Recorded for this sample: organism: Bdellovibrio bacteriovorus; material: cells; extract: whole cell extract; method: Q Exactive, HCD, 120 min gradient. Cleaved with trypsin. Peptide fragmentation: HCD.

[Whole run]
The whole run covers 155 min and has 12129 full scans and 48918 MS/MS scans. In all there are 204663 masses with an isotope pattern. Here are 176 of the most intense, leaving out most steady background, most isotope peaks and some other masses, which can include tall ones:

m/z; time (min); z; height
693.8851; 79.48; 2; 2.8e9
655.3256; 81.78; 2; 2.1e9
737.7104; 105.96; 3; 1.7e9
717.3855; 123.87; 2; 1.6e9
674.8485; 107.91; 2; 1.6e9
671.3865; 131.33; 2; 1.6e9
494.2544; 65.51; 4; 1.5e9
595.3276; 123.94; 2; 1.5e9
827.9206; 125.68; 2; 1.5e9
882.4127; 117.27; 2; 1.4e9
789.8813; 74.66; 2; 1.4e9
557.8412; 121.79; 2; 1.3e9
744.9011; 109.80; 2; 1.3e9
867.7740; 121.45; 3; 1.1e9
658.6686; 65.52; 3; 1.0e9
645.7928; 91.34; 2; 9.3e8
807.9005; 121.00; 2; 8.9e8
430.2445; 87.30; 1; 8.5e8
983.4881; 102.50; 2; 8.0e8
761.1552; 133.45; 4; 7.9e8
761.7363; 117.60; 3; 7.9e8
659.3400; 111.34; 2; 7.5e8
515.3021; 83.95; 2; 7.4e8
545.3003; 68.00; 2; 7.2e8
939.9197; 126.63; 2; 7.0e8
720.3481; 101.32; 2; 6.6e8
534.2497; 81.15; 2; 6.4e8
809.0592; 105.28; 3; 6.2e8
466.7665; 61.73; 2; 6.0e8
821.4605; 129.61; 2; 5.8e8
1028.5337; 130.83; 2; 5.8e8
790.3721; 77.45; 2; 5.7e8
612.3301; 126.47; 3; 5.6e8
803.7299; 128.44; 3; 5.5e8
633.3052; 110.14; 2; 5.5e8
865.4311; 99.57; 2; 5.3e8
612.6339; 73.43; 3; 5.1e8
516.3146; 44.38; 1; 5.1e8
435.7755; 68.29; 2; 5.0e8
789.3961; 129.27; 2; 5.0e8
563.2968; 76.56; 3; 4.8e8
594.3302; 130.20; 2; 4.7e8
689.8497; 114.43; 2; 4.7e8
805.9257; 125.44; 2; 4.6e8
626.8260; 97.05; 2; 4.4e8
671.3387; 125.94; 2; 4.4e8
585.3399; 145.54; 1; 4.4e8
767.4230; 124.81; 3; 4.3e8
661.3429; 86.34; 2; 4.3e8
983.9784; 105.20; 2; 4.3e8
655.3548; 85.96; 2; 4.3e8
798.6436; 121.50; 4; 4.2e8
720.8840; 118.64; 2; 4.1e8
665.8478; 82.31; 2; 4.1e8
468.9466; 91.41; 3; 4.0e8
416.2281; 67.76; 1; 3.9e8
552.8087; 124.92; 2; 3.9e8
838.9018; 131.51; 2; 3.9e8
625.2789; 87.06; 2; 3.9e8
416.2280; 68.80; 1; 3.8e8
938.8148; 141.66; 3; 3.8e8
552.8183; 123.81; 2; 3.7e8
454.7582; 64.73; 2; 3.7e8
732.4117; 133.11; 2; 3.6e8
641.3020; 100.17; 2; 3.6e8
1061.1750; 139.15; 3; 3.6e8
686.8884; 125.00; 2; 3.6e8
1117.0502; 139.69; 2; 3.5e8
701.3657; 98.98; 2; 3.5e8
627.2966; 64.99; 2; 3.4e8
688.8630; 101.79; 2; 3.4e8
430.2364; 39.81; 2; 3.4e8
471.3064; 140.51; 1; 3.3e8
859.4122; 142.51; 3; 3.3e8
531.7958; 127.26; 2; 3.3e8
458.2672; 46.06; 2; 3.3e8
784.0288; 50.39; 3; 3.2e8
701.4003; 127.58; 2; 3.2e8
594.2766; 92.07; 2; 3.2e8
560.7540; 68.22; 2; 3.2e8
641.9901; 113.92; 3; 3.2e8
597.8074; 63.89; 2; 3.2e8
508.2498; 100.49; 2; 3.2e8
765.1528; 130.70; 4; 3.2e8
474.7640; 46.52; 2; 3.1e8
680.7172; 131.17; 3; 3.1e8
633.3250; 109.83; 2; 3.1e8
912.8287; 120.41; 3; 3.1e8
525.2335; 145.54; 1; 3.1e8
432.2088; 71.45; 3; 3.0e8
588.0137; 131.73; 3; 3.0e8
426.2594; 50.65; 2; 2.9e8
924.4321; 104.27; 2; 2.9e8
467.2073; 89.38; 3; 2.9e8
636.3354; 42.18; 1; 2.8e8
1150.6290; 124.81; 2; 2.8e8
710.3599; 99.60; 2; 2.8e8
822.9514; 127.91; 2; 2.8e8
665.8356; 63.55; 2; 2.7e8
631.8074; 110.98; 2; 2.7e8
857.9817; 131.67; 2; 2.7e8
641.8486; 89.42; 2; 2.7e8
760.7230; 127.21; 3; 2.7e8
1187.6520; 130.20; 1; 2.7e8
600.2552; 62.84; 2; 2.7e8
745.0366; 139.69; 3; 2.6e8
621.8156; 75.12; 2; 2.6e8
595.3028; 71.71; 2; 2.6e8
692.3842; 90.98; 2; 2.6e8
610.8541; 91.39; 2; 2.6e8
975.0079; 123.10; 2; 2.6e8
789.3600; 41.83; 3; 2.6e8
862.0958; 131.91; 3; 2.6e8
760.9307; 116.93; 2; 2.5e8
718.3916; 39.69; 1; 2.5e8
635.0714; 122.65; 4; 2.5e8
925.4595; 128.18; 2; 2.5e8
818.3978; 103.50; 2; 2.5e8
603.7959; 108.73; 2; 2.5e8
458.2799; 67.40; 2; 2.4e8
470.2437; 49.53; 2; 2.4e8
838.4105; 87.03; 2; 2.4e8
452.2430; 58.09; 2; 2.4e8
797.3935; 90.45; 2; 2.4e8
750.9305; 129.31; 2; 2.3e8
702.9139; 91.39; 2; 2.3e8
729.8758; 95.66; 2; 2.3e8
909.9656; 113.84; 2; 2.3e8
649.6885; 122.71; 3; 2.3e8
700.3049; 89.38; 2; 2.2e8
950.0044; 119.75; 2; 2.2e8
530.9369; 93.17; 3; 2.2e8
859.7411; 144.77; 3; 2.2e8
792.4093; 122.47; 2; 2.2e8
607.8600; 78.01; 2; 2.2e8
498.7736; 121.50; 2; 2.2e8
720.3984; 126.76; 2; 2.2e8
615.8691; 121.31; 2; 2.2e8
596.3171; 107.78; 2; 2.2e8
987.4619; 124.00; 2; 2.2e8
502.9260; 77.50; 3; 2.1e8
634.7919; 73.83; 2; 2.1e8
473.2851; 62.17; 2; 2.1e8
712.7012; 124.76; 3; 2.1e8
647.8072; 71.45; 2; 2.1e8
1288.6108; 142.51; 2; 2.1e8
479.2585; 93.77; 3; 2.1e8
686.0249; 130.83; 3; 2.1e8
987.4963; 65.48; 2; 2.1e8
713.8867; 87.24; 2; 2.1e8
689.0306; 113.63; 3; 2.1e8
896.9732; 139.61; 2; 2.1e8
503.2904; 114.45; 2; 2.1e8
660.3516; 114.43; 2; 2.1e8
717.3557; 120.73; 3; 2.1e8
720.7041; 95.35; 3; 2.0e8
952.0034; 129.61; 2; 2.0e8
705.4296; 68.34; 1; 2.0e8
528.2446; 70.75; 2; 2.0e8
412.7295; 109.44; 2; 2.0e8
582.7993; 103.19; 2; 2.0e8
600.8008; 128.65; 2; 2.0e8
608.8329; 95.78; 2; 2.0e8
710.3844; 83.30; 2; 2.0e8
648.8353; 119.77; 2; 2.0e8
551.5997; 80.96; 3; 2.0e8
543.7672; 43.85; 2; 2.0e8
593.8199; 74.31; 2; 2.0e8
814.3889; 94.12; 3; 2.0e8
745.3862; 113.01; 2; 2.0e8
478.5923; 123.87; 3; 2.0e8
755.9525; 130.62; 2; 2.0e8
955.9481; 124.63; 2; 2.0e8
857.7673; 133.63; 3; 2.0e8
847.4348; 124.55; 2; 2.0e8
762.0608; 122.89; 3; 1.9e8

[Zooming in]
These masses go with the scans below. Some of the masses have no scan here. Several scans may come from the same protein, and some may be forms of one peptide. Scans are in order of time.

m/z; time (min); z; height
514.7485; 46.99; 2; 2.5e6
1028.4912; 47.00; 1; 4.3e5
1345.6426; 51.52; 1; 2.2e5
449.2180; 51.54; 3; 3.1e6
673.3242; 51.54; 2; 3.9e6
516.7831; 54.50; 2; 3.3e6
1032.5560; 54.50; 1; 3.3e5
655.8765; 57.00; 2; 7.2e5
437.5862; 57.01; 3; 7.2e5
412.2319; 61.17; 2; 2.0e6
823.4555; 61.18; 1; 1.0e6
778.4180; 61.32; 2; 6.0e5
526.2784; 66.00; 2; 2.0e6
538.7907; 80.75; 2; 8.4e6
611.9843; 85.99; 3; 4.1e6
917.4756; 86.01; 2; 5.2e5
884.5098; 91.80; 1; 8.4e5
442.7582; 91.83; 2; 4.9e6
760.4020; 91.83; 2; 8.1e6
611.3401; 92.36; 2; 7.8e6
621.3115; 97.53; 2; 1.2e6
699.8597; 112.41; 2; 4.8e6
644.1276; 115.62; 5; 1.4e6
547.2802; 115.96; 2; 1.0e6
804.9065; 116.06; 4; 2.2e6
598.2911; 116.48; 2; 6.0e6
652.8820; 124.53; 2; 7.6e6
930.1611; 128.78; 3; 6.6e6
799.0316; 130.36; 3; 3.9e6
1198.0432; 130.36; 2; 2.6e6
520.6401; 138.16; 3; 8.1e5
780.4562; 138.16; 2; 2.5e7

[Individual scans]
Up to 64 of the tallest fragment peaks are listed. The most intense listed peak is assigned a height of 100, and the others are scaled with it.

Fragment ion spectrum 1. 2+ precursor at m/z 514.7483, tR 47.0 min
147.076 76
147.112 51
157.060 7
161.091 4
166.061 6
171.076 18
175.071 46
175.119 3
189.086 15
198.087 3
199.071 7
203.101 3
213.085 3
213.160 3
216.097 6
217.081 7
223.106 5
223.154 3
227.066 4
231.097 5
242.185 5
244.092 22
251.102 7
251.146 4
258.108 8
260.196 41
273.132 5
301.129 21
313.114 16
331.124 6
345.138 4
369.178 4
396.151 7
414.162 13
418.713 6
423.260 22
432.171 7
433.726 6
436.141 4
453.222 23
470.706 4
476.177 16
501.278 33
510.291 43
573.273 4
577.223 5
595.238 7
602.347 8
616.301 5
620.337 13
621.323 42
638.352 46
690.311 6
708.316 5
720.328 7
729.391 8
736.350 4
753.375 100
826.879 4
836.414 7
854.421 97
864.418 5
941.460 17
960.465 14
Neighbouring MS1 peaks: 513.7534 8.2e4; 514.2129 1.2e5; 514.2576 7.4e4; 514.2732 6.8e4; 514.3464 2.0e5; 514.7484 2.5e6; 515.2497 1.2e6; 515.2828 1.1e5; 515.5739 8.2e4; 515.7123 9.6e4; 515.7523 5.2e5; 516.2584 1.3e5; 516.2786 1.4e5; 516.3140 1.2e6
ID: SSTDQSYLK - 99%
Source protein: Schlafen group 3-like DNA/RNA helicase domain-containing protein (Bd2676, Q6MJU2)
Fragment annotation: 147.112 [y1], 260.196 [y2], 423.260 [y3], 510.291 [y4], 638.352 [y5], 753.375 [y6], 854.421 [y7], 941.460 [y8], 175.071 [b2], 242.185 [y2-H2O], 620.337 [y5-H2O], 621.323 [y5-NH3], 736.350 [y6-NH3], 836.414 [y7-H2O], 418.713 [y7-H2O++], 157.060 [b2-H2O], 258.108 [b3-H2O], 147.076 [a2], 161.091 [internal ST-CO], 171.076 [internal ST-H2O], 189.086 [internal ST], 198.087 [internal QS-H2O], 199.071 [internal TD-H2O], 216.097 [internal QS], 217.081 [internal TD], 223.106 [internal SY-CO], 244.092 [internal DQ], 251.102 [internal SY], 313.114 [internal DQS-H2O], 331.124 [internal DQS], 345.138 [internal TDQ], 432.171 [internal STDQ]

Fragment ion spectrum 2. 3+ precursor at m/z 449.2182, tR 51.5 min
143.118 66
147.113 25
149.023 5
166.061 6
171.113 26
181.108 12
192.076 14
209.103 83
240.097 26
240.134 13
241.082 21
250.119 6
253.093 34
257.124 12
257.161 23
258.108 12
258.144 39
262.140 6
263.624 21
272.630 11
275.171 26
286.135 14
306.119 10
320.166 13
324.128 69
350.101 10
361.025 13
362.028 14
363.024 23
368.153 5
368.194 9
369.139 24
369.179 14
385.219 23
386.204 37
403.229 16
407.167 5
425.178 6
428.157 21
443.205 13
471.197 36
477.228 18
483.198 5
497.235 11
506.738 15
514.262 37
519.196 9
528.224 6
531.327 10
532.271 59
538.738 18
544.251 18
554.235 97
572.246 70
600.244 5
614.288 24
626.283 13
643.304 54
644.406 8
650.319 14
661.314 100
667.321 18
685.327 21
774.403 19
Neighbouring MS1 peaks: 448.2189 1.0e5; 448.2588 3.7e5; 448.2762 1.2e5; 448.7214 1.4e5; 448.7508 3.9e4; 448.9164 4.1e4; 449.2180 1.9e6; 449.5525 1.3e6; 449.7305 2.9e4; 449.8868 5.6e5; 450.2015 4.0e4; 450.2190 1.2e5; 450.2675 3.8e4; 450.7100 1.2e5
ID: AHDFTLEEQQK - 99%
Source protein: Schlafen group 3-like DNA/RNA helicase domain-containing protein (Bd2676, Q6MJU2)
Fragment annotation: 147.113 [y1], 275.171 [y2], 403.229 [y3], 532.271 [y4], 661.314 [y5], 774.403 [y6], 209.103 [b2], 324.128 [b3], 471.197 [b4], 572.246 [b5], 685.327 [b6], 257.161 [y2-H2O], 258.144 [y2-NH3], 385.219 [y3-H2O], 386.204 [y3-NH3], 514.262 [y4-H2O], 643.304 [y5-H2O], 306.119 [b3-H2O], 554.235 [b5-H2O], 667.321 [b6-H2O], 181.108 [a2], 443.205 [a4], 544.251 [a5], 240.097 [internal EQ-H2O], 253.093 [internal HD], 257.124 [internal QQ], 258.108 [internal EQ]

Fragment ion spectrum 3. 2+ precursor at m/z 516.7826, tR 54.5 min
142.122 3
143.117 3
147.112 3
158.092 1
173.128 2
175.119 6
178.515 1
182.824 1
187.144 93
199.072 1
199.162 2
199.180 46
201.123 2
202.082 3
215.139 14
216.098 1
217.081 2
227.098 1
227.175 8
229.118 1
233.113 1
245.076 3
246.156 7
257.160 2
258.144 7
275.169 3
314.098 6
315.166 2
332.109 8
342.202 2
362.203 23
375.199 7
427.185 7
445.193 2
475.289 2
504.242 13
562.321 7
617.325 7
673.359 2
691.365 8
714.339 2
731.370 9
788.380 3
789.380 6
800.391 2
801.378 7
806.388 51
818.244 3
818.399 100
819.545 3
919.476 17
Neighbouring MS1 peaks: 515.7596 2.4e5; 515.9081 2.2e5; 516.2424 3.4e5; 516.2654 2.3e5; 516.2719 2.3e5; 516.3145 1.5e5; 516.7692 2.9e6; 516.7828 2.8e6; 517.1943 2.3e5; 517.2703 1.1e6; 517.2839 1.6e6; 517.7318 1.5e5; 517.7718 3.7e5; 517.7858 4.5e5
ID: IIDESISQK - 99%
Source protein: Schlafen group 3-like DNA/RNA helicase domain-containing protein (Bd2676, Q6MJU2)
Fragment annotation: 147.112 [y1], 275.169 [y2], 362.203 [y3], 475.289 [y4], 562.321 [y5], 691.365 [y6], 806.388 [y7], 919.476 [y8], 227.175 [b2], 342.202 [b3], 257.160 [y2-H2O], 258.144 [y2-NH3], 673.359 [y6-H2O], 788.380 [y7-H2O], 199.180 [a2], 314.098 [internal DES-H2O], 332.109 [internal DES], 445.193 [internal IDES]
Likely also present: TISNLEEAR (2+), giving 175.119 [y1], 215.139 [b2], 246.156 [y2], 375.199 [y3], 504.242 [y4], 617.325 [y5], 731.370 [y6], 818.399 [y7]

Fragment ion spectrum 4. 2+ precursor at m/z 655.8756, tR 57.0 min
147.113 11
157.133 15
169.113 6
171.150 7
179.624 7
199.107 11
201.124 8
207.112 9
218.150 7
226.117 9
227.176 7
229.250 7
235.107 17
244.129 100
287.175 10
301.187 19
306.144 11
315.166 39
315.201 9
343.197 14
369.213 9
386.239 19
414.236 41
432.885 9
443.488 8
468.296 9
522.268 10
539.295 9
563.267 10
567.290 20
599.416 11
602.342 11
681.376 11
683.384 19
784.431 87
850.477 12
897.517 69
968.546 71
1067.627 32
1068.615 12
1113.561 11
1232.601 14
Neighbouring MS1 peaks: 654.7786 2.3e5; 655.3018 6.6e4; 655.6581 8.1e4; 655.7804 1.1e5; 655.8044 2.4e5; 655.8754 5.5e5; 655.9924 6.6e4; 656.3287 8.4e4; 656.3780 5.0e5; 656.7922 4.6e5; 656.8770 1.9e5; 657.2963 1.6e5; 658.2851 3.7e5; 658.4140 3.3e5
ID: SGVVAITTNHIAK - 99%
Source protein: Transcriptional reguator, TetR family (Bd3521, Q6MHM0)
Fragment annotation: 147.113 [y1], 218.150 [y2], 468.296 [y4], 683.384 [y6], 784.431 [y7], 897.517 [y8], 968.546 [y9], 1067.627 [y10], 244.129 [b3], 343.197 [b4], 414.236 [b5], 201.124 [y2-NH3], 226.117 [b3-H2O], 315.201 [a4], 386.239 [a5]

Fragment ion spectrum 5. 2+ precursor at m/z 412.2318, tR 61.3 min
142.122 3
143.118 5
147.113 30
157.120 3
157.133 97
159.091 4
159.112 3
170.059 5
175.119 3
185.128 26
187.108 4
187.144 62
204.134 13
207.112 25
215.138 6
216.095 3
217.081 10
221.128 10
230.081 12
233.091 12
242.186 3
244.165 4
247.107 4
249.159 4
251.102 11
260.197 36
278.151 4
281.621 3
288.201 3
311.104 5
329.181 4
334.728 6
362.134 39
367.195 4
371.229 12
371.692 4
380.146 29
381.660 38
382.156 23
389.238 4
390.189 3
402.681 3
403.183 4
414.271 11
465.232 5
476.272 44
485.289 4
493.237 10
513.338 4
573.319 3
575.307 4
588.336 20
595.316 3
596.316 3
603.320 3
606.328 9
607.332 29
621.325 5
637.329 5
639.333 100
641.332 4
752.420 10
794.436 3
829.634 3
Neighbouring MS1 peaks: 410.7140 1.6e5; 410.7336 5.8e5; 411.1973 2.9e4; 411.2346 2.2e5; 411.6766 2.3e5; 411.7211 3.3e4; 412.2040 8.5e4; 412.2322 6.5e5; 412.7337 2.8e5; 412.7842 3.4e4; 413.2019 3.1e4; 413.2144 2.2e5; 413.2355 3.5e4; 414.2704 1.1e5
ID: ALYSEIK - 99%
Source protein: Schlafen group 3-like DNA/RNA helicase domain-containing protein (Bd2676, Q6MJU2)
Fragment annotation: 147.113 [y1], 260.197 [y2], 389.238 [y3], 476.272 [y4], 639.333 [y5], 752.420 [y6], 185.128 [b2], 242.186 [y2-H2O], 371.229 [y3-H2O], 621.325 [y5-H2O], 157.133 [a2], 217.081 [internal SE], 233.091 [internal YS-H2O], 251.102 [internal YS], 362.134 [internal YSE-H2O], 380.146 [internal YSE]

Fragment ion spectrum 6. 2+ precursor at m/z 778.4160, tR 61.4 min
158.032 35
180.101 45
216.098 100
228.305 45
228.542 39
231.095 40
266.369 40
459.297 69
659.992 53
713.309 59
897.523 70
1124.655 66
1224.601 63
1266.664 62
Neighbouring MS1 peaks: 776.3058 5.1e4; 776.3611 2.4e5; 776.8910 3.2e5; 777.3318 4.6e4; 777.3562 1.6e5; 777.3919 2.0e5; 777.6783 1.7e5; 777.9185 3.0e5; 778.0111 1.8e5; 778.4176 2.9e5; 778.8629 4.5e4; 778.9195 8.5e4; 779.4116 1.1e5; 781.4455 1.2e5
ID: TNSQNLSTHLQALK at M+1 - 90%
Source protein: Schlafen group 3-like DNA/RNA helicase domain-containing protein (Bd2676, Q6MJU2)
Fragment annotation: 459.297 [y4], 897.523 [y8], 1124.655 [y10], 216.098 [b2], 1224.601 [b11]

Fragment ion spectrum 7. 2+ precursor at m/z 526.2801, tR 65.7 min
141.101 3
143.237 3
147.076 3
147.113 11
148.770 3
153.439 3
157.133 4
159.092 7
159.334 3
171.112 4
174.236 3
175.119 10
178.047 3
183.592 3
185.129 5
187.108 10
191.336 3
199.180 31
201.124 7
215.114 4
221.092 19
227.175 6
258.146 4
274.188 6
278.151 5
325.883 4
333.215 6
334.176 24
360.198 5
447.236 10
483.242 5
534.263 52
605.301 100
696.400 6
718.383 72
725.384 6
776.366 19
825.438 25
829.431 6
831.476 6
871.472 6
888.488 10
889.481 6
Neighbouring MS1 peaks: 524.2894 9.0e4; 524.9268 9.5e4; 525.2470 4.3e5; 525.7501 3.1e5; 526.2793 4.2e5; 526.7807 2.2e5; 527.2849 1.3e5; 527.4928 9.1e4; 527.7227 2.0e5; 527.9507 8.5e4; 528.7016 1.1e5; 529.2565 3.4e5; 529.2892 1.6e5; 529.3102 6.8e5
ID: YGILASSGAGR - 99%
Source protein: Schlafen group 3-like DNA/RNA helicase domain-containing protein (Bd2676, Q6MJU2)
Fragment annotation: 175.119 [y1], 360.198 [y4], 447.236 [y5], 534.263 [y6], 605.301 [y7], 718.383 [y8], 831.476 [y9], 888.488 [y10], 221.092 [b2], 334.176 [b3], 215.114 [y2-NH3], 871.472 [y10-NH3], 157.133 [internal LA-CO], 171.112 [internal GI], 185.129 [internal LA], 199.180 [internal IL-CO], 227.175 [internal IL]

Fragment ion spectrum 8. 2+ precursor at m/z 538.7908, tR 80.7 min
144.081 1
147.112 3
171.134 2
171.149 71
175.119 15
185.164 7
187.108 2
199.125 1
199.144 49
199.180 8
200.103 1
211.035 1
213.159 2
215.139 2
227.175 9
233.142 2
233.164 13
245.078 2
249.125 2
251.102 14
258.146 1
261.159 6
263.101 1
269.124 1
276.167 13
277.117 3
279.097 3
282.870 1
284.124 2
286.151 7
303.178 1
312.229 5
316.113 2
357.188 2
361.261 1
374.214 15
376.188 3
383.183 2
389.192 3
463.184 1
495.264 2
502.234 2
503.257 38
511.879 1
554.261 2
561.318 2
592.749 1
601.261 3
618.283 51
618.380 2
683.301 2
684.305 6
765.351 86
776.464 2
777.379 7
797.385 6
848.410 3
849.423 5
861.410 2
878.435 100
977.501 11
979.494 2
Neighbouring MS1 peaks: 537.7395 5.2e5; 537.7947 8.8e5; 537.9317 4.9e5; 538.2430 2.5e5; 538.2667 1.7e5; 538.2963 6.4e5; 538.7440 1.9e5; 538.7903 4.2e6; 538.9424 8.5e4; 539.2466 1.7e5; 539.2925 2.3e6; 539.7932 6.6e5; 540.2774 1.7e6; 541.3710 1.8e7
ID: VVIFDEAQR - 99%
Source protein: Schlafen group 3-like DNA/RNA helicase domain-containing protein (Bd2676, Q6MJU2)
Fragment annotation: 175.119 [y1], 303.178 [y2], 374.214 [y3], 503.257 [y4], 618.283 [y5], 765.351 [y6], 383.183 [y6++], 878.435 [y7], 977.501 [y8], 199.144 [b2], 312.229 [b3], 286.151 [y2-NH3], 357.188 [y3-NH3], 601.261 [y5-NH3], 861.410 [y7-NH3], 171.149 [a2], 185.164 [internal VI-CO], 200.103 [internal AQ], 213.159 [internal VI], 233.164 [internal IF-CO], 245.078 [internal DE], 261.159 [internal IF], 263.101 [internal FD], 316.113 [internal DEA], 376.188 [internal IFD], 463.184 [internal FDEA]

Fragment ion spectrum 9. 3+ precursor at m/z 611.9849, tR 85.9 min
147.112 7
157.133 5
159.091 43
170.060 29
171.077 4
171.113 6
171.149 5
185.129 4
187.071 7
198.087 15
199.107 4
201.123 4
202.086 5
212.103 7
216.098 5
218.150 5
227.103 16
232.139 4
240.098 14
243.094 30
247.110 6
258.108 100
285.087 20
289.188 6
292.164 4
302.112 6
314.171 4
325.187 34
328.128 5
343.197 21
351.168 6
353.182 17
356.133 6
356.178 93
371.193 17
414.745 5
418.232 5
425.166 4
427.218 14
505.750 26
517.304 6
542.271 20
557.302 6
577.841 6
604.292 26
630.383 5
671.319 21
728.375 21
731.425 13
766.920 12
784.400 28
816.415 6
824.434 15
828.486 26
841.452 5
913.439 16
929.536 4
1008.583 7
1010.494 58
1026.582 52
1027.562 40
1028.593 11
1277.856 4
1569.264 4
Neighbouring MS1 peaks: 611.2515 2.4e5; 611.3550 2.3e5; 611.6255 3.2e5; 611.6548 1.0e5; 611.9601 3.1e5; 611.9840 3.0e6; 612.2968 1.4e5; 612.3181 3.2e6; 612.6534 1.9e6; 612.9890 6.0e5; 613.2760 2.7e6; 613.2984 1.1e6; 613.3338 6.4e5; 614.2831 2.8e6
ID: WDASGYKPTPTIVEAAK - 99%
Source protein: Schlafen group 3-like DNA/RNA helicase domain-containing protein (Bd2676, Q6MJU2)
Fragment annotation: 147.112 [y1], 218.150 [y2], 289.188 [y3], 418.232 [y4], 517.304 [y5], 630.383 [y6], 731.425 [y7], 828.486 [y8], 414.745 [y8++], 929.536 [y9], 1026.582 [y10], 577.841 [y11++], 766.920 [y15++], 824.434 [y16++], 302.112 [b2], 201.123 [y2-NH3], 1008.583 [y10-H2O], 198.087 [internal ASG-H2O], 216.098 [internal ASG], 371.193 [internal VEAA], 159.091 [immonium W]

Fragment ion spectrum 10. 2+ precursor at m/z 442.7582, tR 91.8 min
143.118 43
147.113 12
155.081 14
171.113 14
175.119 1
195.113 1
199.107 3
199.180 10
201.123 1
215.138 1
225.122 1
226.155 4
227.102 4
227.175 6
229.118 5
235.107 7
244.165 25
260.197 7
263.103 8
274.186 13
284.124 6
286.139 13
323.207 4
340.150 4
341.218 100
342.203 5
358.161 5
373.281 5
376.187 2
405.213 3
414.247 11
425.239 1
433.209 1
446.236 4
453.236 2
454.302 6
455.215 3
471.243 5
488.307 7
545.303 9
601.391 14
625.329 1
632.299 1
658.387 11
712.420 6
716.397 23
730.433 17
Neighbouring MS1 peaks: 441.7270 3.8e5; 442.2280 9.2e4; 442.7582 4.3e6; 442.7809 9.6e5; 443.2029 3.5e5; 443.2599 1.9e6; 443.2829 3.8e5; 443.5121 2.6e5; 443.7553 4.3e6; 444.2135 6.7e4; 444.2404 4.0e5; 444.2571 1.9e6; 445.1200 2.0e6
ID: GPEIDLLK - 99%
Source protein: Schlafen group 3-like DNA/RNA helicase domain-containing protein (Bd2676, Q6MJU2)
Fragment annotation: 147.113 [y1], 260.197 [y2], 373.281 [y3], 488.307 [y4], 601.391 [y5], 730.433 [y6], 414.247 [y7++], 155.081 [b2], 284.124 [b3], 712.420 [y6-H2O], 340.150 [internal EID-H2O], 342.203 [internal IDL], 358.161 [internal EID], 455.215 [internal PEID], 471.243 [internal EIDL]
Likely also present: GLDFIPPK (2+), giving 171.113 [b2], 244.165 [y2], 286.139 [b3], 341.218 [y3], 433.209 [b4], 454.302 [y4], 716.397 [y6]

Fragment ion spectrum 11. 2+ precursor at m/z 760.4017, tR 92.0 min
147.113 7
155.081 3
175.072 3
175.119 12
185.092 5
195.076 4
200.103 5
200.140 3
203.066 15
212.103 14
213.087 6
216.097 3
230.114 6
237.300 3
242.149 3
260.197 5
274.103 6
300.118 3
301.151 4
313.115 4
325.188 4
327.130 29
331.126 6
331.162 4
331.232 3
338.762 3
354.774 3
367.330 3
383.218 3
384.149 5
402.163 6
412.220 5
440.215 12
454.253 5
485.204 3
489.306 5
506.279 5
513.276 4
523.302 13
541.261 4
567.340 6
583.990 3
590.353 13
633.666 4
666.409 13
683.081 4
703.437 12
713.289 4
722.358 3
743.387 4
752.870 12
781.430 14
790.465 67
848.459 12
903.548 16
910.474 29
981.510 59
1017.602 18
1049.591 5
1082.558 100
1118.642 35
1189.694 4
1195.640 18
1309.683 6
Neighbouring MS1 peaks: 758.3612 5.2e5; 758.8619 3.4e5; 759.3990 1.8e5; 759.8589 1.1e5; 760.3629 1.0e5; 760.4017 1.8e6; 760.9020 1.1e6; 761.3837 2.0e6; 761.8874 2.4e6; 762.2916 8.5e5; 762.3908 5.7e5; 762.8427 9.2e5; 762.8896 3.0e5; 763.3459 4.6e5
ID: SDAGATNLSITSAALK - 99%
Source protein: Schlafen group 3-like DNA/RNA helicase domain-containing protein (Bd2676, Q6MJU2)
Fragment annotation: 147.113 [y1], 260.197 [y2], 331.232 [y3], 489.306 [y5], 590.353 [y6], 703.437 [y7], 790.465 [y8], 903.548 [y9], 1017.602 [y10], 1118.642 [y11], 1189.694 [y12], 203.066 [b2], 274.103 [b3], 331.126 [b4], 402.163 [b5], 313.115 [b4-H2O], 384.149 [b5-H2O], 485.204 [b6-H2O], 175.072 [a2], 200.103 [internal AGA], 212.103 [internal GAT-H2O], 230.114 [internal GAT], 301.151 [internal AGAT], 331.162 [internal TSAA]

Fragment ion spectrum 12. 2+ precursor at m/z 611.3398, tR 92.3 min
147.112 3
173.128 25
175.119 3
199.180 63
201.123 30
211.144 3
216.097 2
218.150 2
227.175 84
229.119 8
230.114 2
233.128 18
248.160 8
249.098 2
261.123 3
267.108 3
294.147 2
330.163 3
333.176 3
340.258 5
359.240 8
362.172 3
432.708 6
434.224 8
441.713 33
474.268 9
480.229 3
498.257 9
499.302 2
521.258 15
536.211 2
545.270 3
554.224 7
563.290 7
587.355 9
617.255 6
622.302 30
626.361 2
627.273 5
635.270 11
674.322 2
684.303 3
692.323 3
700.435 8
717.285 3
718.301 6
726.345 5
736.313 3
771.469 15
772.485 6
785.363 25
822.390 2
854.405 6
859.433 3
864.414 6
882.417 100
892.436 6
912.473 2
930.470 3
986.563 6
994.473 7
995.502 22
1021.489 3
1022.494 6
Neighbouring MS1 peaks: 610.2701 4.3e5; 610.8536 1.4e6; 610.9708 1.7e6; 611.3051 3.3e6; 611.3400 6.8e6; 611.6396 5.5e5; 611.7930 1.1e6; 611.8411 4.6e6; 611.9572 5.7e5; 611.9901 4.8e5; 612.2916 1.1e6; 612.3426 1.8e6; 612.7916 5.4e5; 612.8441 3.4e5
ID: LLLPYTSGETK - 99%
Source protein: Transcriptional reguator, TetR family (Bd3521, Q6MHM0)
Fragment annotation: 147.112 [y1], 248.160 [y2], 434.224 [y4], 521.258 [y5], 622.302 [y6], 785.363 [y7], 882.417 [y8], 441.713 [y8++], 995.502 [y9], 498.257 [y9++], 227.175 [b2], 340.258 [b3], 864.414 [y8-H2O], 432.708 [y8-H2O++], 199.180 [a2], 211.144 [internal LP], 233.128 [internal PY-CO], 261.123 [internal PY], 362.172 [internal PYT], 635.270 [internal PYTSGE]

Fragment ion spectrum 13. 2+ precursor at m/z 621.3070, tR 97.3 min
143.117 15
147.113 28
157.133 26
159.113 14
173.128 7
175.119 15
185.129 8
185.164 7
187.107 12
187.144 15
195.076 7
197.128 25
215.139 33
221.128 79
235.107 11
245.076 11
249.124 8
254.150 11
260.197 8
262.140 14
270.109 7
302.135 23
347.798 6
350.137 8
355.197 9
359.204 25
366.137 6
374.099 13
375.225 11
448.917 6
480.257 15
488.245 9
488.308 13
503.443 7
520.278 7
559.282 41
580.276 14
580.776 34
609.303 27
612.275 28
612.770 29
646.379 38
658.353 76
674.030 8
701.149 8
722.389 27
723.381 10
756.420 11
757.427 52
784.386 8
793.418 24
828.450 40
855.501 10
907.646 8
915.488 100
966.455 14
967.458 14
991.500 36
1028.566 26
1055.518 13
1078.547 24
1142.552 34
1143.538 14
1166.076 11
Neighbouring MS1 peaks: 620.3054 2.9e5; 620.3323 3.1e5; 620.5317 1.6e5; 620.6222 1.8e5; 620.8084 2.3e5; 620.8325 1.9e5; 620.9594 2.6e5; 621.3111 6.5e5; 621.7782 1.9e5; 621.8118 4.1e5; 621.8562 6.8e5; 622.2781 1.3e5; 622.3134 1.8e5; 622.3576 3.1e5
ID: VSDFM(ox)SALLDK - 99%
Source protein: Schlafen group 3-like DNA/RNA helicase domain-containing protein (Bd2676, Q6MJU2)
Fragment annotation: 147.113 [y1], 262.140 [y2], 375.225 [y3], 488.308 [y4], 646.379 [y6], 793.418 [y7], 1055.518 [y9], 1142.552 [y10], 187.107 [b2], 302.135 [b3], 1078.547 [y10-CH4SO], 159.113 [a2]
Likely also present: LTLSAVVAESPR (2+), giving 175.119 [y1], 215.139 [b2], 359.204 [y3], 488.245 [y4], 559.282 [y5], 658.353 [y6], 915.488 [y9]

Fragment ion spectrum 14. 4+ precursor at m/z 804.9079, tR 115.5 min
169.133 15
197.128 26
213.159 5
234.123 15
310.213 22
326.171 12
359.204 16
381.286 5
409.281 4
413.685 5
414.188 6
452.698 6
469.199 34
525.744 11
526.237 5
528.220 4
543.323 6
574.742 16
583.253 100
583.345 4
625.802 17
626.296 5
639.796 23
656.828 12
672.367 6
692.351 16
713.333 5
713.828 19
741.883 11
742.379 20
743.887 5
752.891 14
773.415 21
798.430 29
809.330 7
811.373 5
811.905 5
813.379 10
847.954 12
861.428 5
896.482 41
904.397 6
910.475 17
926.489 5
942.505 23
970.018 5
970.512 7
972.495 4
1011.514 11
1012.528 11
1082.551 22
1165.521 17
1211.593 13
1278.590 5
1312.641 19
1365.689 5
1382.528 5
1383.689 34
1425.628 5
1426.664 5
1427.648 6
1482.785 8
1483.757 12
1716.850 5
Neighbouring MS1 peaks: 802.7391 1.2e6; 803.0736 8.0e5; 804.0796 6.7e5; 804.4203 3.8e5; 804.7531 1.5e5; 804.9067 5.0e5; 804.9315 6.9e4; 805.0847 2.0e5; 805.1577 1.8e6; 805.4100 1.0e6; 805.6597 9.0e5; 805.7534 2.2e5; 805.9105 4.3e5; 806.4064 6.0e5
ID: NFHEGSHQIDIFPVLVATEATHTEALPSR - 99%
Source protein: Schlafen group 3-like DNA/RNA helicase domain-containing protein (Bd2676, Q6MJU2)
Fragment annotation: 359.204 [y3], 543.323 [y5], 672.367 [y6], 773.415 [y7], 910.475 [y8], 1011.514 [y9], 1082.551 [y10], 1211.593 [y11], 1312.641 [y12], 656.828 [y12++], 1383.689 [y13], 692.351 [y13++], 741.883 [y14++], 798.430 [y15++], 847.954 [y16++], 896.482 [y17++], 970.018 [y18++], 528.220 [b4], 809.330 [b7], 469.199 [b8++], 525.744 [b9++], 1165.521 [b10], 583.253 [b10++], 1278.590 [b11], 639.796 [b11++], 1425.628 [b12], 713.333 [b12++], 1365.689 [y13-H2O], 574.742 [b10-NH3++], 1716.850 [b15-H2O], 234.123 [a2], 169.133 [internal PV-CO], 197.128 [internal PV], 213.159 [internal VL], 310.213 [internal PVL], 409.281 [internal PVLV], 742.379 [y14++ isotope], 970.512 [y18++ isotope]

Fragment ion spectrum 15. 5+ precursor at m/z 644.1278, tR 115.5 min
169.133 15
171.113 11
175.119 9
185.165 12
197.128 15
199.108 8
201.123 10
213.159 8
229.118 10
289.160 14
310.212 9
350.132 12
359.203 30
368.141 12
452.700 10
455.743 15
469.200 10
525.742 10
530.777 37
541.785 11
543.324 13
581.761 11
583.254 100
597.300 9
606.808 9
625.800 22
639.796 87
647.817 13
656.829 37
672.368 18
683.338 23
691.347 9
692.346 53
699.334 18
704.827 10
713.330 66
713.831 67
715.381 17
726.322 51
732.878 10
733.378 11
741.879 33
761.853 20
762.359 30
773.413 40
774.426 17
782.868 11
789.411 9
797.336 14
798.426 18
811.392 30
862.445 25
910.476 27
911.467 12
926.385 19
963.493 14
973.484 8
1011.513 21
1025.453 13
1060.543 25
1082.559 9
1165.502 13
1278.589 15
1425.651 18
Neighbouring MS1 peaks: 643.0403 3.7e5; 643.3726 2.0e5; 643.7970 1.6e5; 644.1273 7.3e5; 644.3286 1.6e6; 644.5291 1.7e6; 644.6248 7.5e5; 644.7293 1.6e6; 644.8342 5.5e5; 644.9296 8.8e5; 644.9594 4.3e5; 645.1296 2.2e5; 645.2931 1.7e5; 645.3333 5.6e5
Same neutral mass as scan 14, at another charge and at about the same time. Shared peaks include scan 14's y7, y8, y9, y10, y12++, y13++, y14++ and y15++.
ID: NFHEGSHQIDIFPVLVATEATHTEALPSR - 99%
Source protein: Schlafen group 3-like DNA/RNA helicase domain-containing protein (Bd2676, Q6MJU2)
Fragment annotation: 175.119 [y1], 359.203 [y3], 543.324 [y5], 672.368 [y6], 773.413 [y7], 910.476 [y8], 455.743 [y8++], 1011.513 [y9], 1082.559 [y10], 541.785 [y10++], 656.829 [y12++], 692.346 [y13++], 741.879 [y14++], 798.426 [y15++], 469.200 [b8++], 525.742 [b9++], 1165.502 [b10], 583.254 [b10++], 1278.589 [b11], 639.796 [b11++], 1425.651 [b12], 713.330 [b12++], 761.853 [b13++], 811.392 [b14++], 597.300 [y11-H2O++], 647.817 [y12-H2O++], 683.338 [y13-H2O++], 732.878 [y14-H2O++], 789.411 [y15-H2O++], 169.133 [internal PV-CO], 171.113 [internal VA], 185.165 [internal VL-CO], 197.128 [internal PV], 201.123 [internal ID-CO], 213.159 [internal VL], 229.118 [internal ID], 310.212 [internal PVL], 713.831 [b12++ isotope], 733.378 [y14-H2O++ isotope], 762.359 [b13++ isotope]

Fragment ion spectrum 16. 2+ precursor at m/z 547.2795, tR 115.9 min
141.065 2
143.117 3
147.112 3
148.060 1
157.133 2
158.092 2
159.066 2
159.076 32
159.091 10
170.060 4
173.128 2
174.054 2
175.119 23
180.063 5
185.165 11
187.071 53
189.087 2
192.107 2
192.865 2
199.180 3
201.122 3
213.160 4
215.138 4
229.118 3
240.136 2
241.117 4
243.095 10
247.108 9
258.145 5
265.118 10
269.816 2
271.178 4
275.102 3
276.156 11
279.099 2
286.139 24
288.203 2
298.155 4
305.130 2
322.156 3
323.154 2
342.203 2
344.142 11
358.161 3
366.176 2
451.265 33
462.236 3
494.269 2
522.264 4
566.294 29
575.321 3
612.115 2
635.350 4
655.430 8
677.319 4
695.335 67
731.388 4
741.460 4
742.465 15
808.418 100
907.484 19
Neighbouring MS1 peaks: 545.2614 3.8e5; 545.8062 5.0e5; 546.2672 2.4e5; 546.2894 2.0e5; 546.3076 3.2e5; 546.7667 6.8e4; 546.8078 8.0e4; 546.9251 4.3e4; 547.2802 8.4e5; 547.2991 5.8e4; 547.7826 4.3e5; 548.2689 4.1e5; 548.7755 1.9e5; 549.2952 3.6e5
ID: DAVLEDYLR - 99%
Source protein: Tyrosine specific protein phosphatase (Bd0771, Q6MPS3)
Fragment annotation: 175.119 [y1], 288.203 [y2], 451.265 [y3], 566.294 [y4], 695.335 [y5], 808.418 [y6], 907.484 [y7], 187.071 [b2], 286.139 [b3], 158.092 [y1-NH3], 271.178 [y2-NH3], 677.319 [y5-H2O], 159.076 [a2], 258.145 [a3], 185.165 [internal VL-CO], 213.160 [internal VL], 279.099 [internal DY], 342.203 [internal VLE], 358.161 [internal LED]

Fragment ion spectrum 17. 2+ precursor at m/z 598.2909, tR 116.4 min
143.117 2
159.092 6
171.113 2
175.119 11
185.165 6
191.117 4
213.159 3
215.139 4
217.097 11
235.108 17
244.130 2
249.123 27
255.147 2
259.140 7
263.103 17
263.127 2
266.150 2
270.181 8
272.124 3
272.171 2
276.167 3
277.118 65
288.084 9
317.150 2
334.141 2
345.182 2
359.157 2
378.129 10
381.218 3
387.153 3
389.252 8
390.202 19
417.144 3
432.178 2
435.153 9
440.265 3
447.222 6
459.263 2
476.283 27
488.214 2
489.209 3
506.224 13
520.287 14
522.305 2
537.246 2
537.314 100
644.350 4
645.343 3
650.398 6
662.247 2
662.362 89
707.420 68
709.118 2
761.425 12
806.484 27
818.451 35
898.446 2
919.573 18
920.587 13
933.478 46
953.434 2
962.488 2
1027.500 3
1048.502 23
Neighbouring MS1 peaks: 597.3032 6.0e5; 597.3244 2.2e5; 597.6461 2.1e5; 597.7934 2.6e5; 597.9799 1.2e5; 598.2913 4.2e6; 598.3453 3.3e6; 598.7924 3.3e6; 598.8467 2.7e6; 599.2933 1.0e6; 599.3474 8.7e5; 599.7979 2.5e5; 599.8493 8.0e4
ID: FDDGVWSLTR - 99%
Source protein: Schlafen group 3-like DNA/RNA helicase domain-containing protein (Bd2676, Q6MJU2)
Fragment annotation: 175.119 [y1], 276.167 [y2], 389.252 [y3], 476.283 [y4], 662.362 [y5], 761.425 [y6], 381.218 [y6++], 818.451 [y7], 933.478 [y8], 1048.502 [y9], 263.103 [b2], 378.129 [b3], 435.153 [b4], 259.140 [y2-NH3], 644.350 [y5-H2O], 645.343 [y5-NH3], 417.144 [b4-H2O], 235.108 [a2], 215.139 [internal LT], 272.124 [internal DGV], 288.084 [internal DDG], 387.153 [internal DDGV], 159.092 [immonium W]
Likely also present: FELVGIPPAPR (2+), giving 272.171 [y2], 277.118 [b2], 390.202 [b3], 440.265 [y4], 537.314 [y5], 650.398 [y6], 707.420 [y7], 806.484 [y8], 919.573 [y9]

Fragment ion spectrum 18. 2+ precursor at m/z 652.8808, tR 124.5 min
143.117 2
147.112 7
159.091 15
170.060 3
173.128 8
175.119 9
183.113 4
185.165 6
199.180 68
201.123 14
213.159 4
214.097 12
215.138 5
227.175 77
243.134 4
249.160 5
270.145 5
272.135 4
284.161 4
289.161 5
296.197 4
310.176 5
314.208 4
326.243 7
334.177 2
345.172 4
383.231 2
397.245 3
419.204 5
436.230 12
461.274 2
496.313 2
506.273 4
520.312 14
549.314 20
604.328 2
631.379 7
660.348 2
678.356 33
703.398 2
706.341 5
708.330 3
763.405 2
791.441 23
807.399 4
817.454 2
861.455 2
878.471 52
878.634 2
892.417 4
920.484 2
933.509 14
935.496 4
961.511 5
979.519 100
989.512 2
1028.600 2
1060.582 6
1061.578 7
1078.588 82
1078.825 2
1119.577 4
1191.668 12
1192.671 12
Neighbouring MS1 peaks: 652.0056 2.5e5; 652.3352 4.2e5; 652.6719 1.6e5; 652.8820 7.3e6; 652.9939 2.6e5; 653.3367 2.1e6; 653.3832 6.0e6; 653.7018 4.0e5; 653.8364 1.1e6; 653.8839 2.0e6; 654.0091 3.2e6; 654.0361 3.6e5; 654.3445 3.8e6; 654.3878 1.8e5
ID: ILVTSIELFNR - 99%
Source protein: Transcriptional reguator, TetR family (Bd3521, Q6MHM0)
Fragment annotation: 175.119 [y1], 289.161 [y2], 436.230 [y3], 549.314 [y4], 678.356 [y5], 791.441 [y6], 878.471 [y7], 979.519 [y8], 1078.588 [y9], 1191.668 [y10], 227.175 [b2], 326.243 [b3], 272.135 [y2-NH3], 419.204 [y3-NH3], 660.348 [y5-H2O], 961.511 [y8-H2O], 1060.582 [y9-H2O], 496.313 [b5-H2O], 199.180 [a2], 173.128 [internal VT-CO], 183.113 [internal VT-H2O], 185.165 [internal LV-CO], 201.123 [internal VT], 213.159 [internal LV], 215.138 [internal IE-CO], 243.134 [internal IE], 296.197 [internal LVT-H2O], 314.208 [internal LVT], 1061.578 [y9-H2O isotope], 1192.671 [y10 isotope]

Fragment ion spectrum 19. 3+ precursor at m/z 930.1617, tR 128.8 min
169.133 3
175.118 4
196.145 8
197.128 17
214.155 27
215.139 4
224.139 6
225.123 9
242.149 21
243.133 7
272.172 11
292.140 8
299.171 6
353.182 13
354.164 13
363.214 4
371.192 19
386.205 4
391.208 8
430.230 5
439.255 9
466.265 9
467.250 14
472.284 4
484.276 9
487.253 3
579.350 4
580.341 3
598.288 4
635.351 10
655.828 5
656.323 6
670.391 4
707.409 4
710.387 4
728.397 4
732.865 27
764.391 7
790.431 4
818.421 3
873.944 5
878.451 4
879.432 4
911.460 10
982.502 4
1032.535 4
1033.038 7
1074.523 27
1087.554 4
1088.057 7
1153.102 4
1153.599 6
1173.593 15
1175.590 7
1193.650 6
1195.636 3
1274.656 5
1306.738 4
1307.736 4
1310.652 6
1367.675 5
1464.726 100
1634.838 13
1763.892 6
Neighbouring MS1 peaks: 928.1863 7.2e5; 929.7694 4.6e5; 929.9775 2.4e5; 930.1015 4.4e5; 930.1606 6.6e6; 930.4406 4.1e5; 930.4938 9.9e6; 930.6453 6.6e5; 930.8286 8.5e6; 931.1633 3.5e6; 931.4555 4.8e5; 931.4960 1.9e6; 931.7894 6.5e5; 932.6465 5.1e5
ID: QIEILQTSLQGIPGHVYFEYSIPR - 99%
Source protein: Schlafen group 3-like DNA/RNA helicase domain-containing protein (Bd2676, Q6MJU2)
Fragment annotation: 175.118 [y1], 272.172 [y2], 472.284 [y4], 635.351 [y5], 764.391 [y6], 911.460 [y7], 1074.523 [y8], 1173.593 [y9], 1310.652 [y10], 655.828 [y10++], 1367.675 [y11], 1464.726 [y12], 732.865 [y12++], 1634.838 [y14], 1032.535 [y18++], 1153.102 [y20++], 242.149 [b2], 371.192 [b3], 484.276 [b4], 1087.554 [y19-H2O++], 224.139 [b2-H2O], 225.123 [b2-NH3], 353.182 [b3-H2O], 354.164 [b3-NH3], 466.265 [b4-H2O], 467.250 [b4-NH3], 579.350 [b5-H2O], 707.409 [b6-H2O], 1193.650 [b11-H2O], 1306.738 [b12-H2O], 214.155 [a2], 215.139 [internal IE-CO], 243.133 [internal IE], 292.140 [internal PGH], 299.171 [internal LQG], 386.205 [internal SLQG], 391.208 [internal PGHV], 430.230 [internal LQTS], 1033.038 [y18++ isotope], 1088.057 [y19-H2O++ isotope], 1153.599 [y20++ isotope], 1307.736 [b12-H2O isotope]

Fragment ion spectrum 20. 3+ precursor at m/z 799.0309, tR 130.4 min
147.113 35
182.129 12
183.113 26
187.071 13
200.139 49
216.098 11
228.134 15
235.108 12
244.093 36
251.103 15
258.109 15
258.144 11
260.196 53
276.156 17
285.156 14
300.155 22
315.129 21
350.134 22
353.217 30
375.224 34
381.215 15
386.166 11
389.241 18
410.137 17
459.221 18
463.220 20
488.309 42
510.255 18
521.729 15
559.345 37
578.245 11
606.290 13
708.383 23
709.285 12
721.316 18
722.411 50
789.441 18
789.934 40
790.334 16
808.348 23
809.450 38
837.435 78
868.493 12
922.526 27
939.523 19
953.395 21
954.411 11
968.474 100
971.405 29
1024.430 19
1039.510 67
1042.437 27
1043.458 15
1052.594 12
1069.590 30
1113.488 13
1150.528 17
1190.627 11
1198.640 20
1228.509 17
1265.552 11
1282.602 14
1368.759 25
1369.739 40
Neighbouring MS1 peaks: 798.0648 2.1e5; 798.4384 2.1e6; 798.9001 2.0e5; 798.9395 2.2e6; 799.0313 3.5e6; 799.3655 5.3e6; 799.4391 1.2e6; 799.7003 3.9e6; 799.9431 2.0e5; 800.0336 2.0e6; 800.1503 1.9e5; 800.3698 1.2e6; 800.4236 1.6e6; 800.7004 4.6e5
ID: VGSSQFDSYAADQAMDYALDLK - 99%
Source protein: Schlafen group 3-like DNA/RNA helicase domain-containing protein (Bd2676, Q6MJU2)
Fragment annotation: 147.113 [y1], 260.196 [y2], 375.224 [y3], 488.309 [y4], 559.345 [y5], 722.411 [y6], 837.435 [y7], 968.474 [y8], 1039.510 [y9], 1282.602 [y11], 459.221 [b5], 606.290 [b6], 721.316 [b7], 808.348 [b8], 971.405 [b9], 1042.437 [b10], 1113.488 [b11], 1228.509 [b12], 1150.528 [y10-NH3], 790.334 [b8-H2O], 953.395 [b9-H2O], 1024.430 [b10-H2O], 187.071 [internal AD], 216.098 [internal SQ], 235.108 [internal YA], 244.093 [internal DQ], 251.103 [internal SY], 258.109 [internal AAD], 300.155 [internal ALD], 315.129 [internal ADQ], 350.134 [internal FDS], 386.166 [internal AADQ], 410.137 [internal MDY], 463.220 [internal DYAL]

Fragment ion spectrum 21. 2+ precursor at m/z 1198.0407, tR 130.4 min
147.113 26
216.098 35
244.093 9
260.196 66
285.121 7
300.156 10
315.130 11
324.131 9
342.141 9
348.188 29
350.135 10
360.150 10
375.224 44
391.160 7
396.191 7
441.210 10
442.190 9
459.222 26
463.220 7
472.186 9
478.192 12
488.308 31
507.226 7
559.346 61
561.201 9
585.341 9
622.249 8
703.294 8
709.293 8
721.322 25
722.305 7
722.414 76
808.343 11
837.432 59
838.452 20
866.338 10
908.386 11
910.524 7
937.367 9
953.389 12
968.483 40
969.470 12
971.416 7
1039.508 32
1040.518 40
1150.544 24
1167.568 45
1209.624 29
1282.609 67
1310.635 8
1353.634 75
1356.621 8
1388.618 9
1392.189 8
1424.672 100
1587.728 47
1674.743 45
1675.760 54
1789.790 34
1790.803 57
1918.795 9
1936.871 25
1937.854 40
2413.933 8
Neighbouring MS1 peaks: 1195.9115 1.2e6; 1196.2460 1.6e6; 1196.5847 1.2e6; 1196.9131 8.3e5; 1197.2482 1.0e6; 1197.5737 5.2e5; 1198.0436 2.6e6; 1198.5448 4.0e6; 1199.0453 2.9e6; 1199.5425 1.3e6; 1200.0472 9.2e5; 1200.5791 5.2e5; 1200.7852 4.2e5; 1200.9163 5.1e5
Same neutral mass as scan 20, in a different charge state and at about the same time. The peaks in common include scan 20's y3, y4, y5, y6, y7, y8, y9 and y11.
ID: VGSSQFDSYAADQAMDYALDLK - 99%
Source protein: Schlafen group 3-like DNA/RNA helicase domain-containing protein (Bd2676, Q6MJU2)
Fragment annotation: 147.113 [y1], 260.196 [y2], 375.224 [y3], 488.308 [y4], 559.346 [y5], 722.414 [y6], 837.432 [y7], 968.483 [y8], 1039.508 [y9], 1167.568 [y10], 1282.609 [y11], 1353.634 [y12], 1424.672 [y13], 1587.728 [y14], 1674.743 [y15], 1789.790 [y16], 1936.871 [y17], 459.222 [b5], 721.322 [b7], 808.343 [b8], 971.416 [b9], 1150.544 [y10-NH3], 441.210 [b5-H2O], 442.190 [b5-NH3], 703.294 [b7-H2O], 953.389 [b9-H2O], 216.098 [internal SQ], 244.093 [internal DQ], 300.156 [internal ALD], 315.130 [internal ADQ], 350.135 [internal FDS], 360.150 [internal GSSQ], 391.160 [internal QFD], 463.220 [internal DYAL], 478.192 [internal SQFD], 1040.518 [y9 isotope], 1675.760 [y15 isotope], 1790.803 [y16 isotope]

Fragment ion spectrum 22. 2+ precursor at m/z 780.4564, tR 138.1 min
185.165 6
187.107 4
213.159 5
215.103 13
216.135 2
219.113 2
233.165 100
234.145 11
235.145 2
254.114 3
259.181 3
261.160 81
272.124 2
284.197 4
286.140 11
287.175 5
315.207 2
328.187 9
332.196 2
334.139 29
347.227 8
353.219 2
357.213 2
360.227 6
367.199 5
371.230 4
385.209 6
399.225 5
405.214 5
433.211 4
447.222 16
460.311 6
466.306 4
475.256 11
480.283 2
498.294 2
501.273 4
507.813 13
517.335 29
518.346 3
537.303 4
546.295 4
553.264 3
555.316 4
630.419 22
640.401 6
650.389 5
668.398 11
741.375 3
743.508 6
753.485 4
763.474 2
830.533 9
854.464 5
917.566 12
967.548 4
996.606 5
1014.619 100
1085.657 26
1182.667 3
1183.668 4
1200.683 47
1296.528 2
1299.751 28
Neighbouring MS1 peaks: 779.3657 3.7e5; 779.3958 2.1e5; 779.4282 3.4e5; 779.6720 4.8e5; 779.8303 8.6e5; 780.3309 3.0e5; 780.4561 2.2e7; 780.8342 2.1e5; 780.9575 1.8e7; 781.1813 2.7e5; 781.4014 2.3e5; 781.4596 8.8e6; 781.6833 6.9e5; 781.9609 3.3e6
ID: FLVDAPSSILGLLSK - 99%
Source protein: Schlafen group 3-like DNA/RNA helicase domain-containing protein (Bd2676, Q6MJU2)
Fragment annotation: 234.145 [y2], 347.227 [y3], 460.311 [y4], 517.335 [y5], 630.419 [y6], 743.508 [y7], 830.533 [y8], 917.566 [y9], 1014.619 [y10], 507.813 [y10++], 1085.657 [y11], 1200.683 [y12], 1299.751 [y13], 261.160 [b2], 360.227 [b3], 475.256 [b4], 546.295 [b5], 216.135 [y2-H2O], 996.606 [y10-H2O], 1182.667 [y12-H2O], 233.165 [a2], 185.165 [internal LV-CO], 187.107 [internal VD-CO], 213.159 [internal LV], 215.103 [internal VD], 254.114 [internal PSS-H2O], 272.124 [internal PSS], 284.197 [internal ILG], 286.140 [internal VDA], 328.187 [internal LVD], 371.230 [internal SILG], 385.209 [internal PSSI], 399.225 [internal LVDA], 498.294 [internal PSSIL], 555.316 [internal PSSILG], 1183.668 [y12-H2O isotope]

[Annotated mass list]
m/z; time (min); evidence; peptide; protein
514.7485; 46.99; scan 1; SSTDQSYLK; Schlafen group 3-like DNA/RNA helicase domain-containing protein (Q6MJU2)
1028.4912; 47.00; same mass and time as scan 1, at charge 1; SSTDQSYLK; Schlafen group 3-like DNA/RNA helicase domain-containing protein (Q6MJU2)
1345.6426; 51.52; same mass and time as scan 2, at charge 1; AHDFTLEEQQK; Schlafen group 3-like DNA/RNA helicase domain-containing protein (Q6MJU2)
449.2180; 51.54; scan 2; AHDFTLEEQQK; Schlafen group 3-like DNA/RNA helicase domain-containing protein (Q6MJU2)
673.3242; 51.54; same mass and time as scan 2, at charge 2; AHDFTLEEQQK; Schlafen group 3-like DNA/RNA helicase domain-containing protein (Q6MJU2)
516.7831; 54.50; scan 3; IIDESISQK; Schlafen group 3-like DNA/RNA helicase domain-containing protein (Q6MJU2)
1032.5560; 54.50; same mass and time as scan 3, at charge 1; IIDESISQK; Schlafen group 3-like DNA/RNA helicase domain-containing protein (Q6MJU2)
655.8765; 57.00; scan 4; SGVVAITTNHIAK; Transcriptional reguator, TetR family (Q6MHM0)
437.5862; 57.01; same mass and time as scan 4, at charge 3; SGVVAITTNHIAK; Transcriptional reguator, TetR family (Q6MHM0)
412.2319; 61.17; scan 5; ALYSEIK; Schlafen group 3-like DNA/RNA helicase domain-containing protein (Q6MJU2)
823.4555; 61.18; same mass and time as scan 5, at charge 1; ALYSEIK; Schlafen group 3-like DNA/RNA helicase domain-containing protein (Q6MJU2)
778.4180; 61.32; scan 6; TNSQNLSTHLQALK at M+1; Schlafen group 3-like DNA/RNA helicase domain-containing protein (Q6MJU2)
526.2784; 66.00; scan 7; YGILASSGAGR; Schlafen group 3-like DNA/RNA helicase domain-containing protein (Q6MJU2)
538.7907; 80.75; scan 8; VVIFDEAQR; Schlafen group 3-like DNA/RNA helicase domain-containing protein (Q6MJU2)
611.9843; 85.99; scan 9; WDASGYKPTPTIVEAAK; Schlafen group 3-like DNA/RNA helicase domain-containing protein (Q6MJU2)
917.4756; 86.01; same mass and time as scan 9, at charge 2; WDASGYKPTPTIVEAAK; Schlafen group 3-like DNA/RNA helicase domain-containing protein (Q6MJU2)
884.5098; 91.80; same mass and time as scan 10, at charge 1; GPEIDLLK; Schlafen group 3-like DNA/RNA helicase domain-containing protein (Q6MJU2)
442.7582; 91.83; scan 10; GPEIDLLK; Schlafen group 3-like DNA/RNA helicase domain-containing protein (Q6MJU2)
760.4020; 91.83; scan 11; SDAGATNLSITSAALK; Schlafen group 3-like DNA/RNA helicase domain-containing protein (Q6MJU2)
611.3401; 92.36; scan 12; LLLPYTSGETK; Transcriptional reguator, TetR family (Q6MHM0)
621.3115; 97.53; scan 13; VSDFM(ox)SALLDK; Schlafen group 3-like DNA/RNA helicase domain-containing protein (Q6MJU2)
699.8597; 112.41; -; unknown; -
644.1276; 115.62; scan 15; NFHEGSHQIDIFPVLVATEATHTEALPSR; Schlafen group 3-like DNA/RNA helicase domain-containing protein (Q6MJU2)
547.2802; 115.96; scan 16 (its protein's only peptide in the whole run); DAVLEDYLR; Tyrosine specific protein phosphatase (Q6MPS3) (rests on one peptide)
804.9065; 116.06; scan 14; NFHEGSHQIDIFPVLVATEATHTEALPSR; Schlafen group 3-like DNA/RNA helicase domain-containing protein (Q6MJU2)
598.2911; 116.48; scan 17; FDDGVWSLTR; Schlafen group 3-like DNA/RNA helicase domain-containing protein (Q6MJU2)
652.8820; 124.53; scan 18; ILVTSIELFNR; Transcriptional reguator, TetR family (Q6MHM0)
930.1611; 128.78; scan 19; QIEILQTSLQGIPGHVYFEYSIPR; Schlafen group 3-like DNA/RNA helicase domain-containing protein (Q6MJU2)
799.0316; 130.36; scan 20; VGSSQFDSYAADQAMDYALDLK; Schlafen group 3-like DNA/RNA helicase domain-containing protein (Q6MJU2)
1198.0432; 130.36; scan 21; VGSSQFDSYAADQAMDYALDLK; Schlafen group 3-like DNA/RNA helicase domain-containing protein (Q6MJU2)
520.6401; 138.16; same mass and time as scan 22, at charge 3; FLVDAPSSILGLLSK; Schlafen group 3-like DNA/RNA helicase domain-containing protein (Q6MJU2)
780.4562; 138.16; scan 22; FLVDAPSSILGLLSK; Schlafen group 3-like DNA/RNA helicase domain-containing protein (Q6MJU2)

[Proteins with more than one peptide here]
- Scans 1, 2, 3, 5, 6, 7, 8, 9, 10, 11, 13, 14, 15, 17, 19, 20, 21 and 22: 16 peptides of Schlafen group 3-like DNA/RNA helicase domain-containing protein (Bd2676, Q6MJU2). These scans cover residues 13-38, 44-67, 89-163, 168-192, 206-221, 223-231, 331-339, 458-468, 475-481, 509-519 and 598-606 of its 652 residues.
- Scans 4, 12 and 18: 3 peptides of Transcriptional reguator, TetR family (Bd3521, Q6MHM0). These scans cover residues 7-30 and 183-193 of its 202 residues.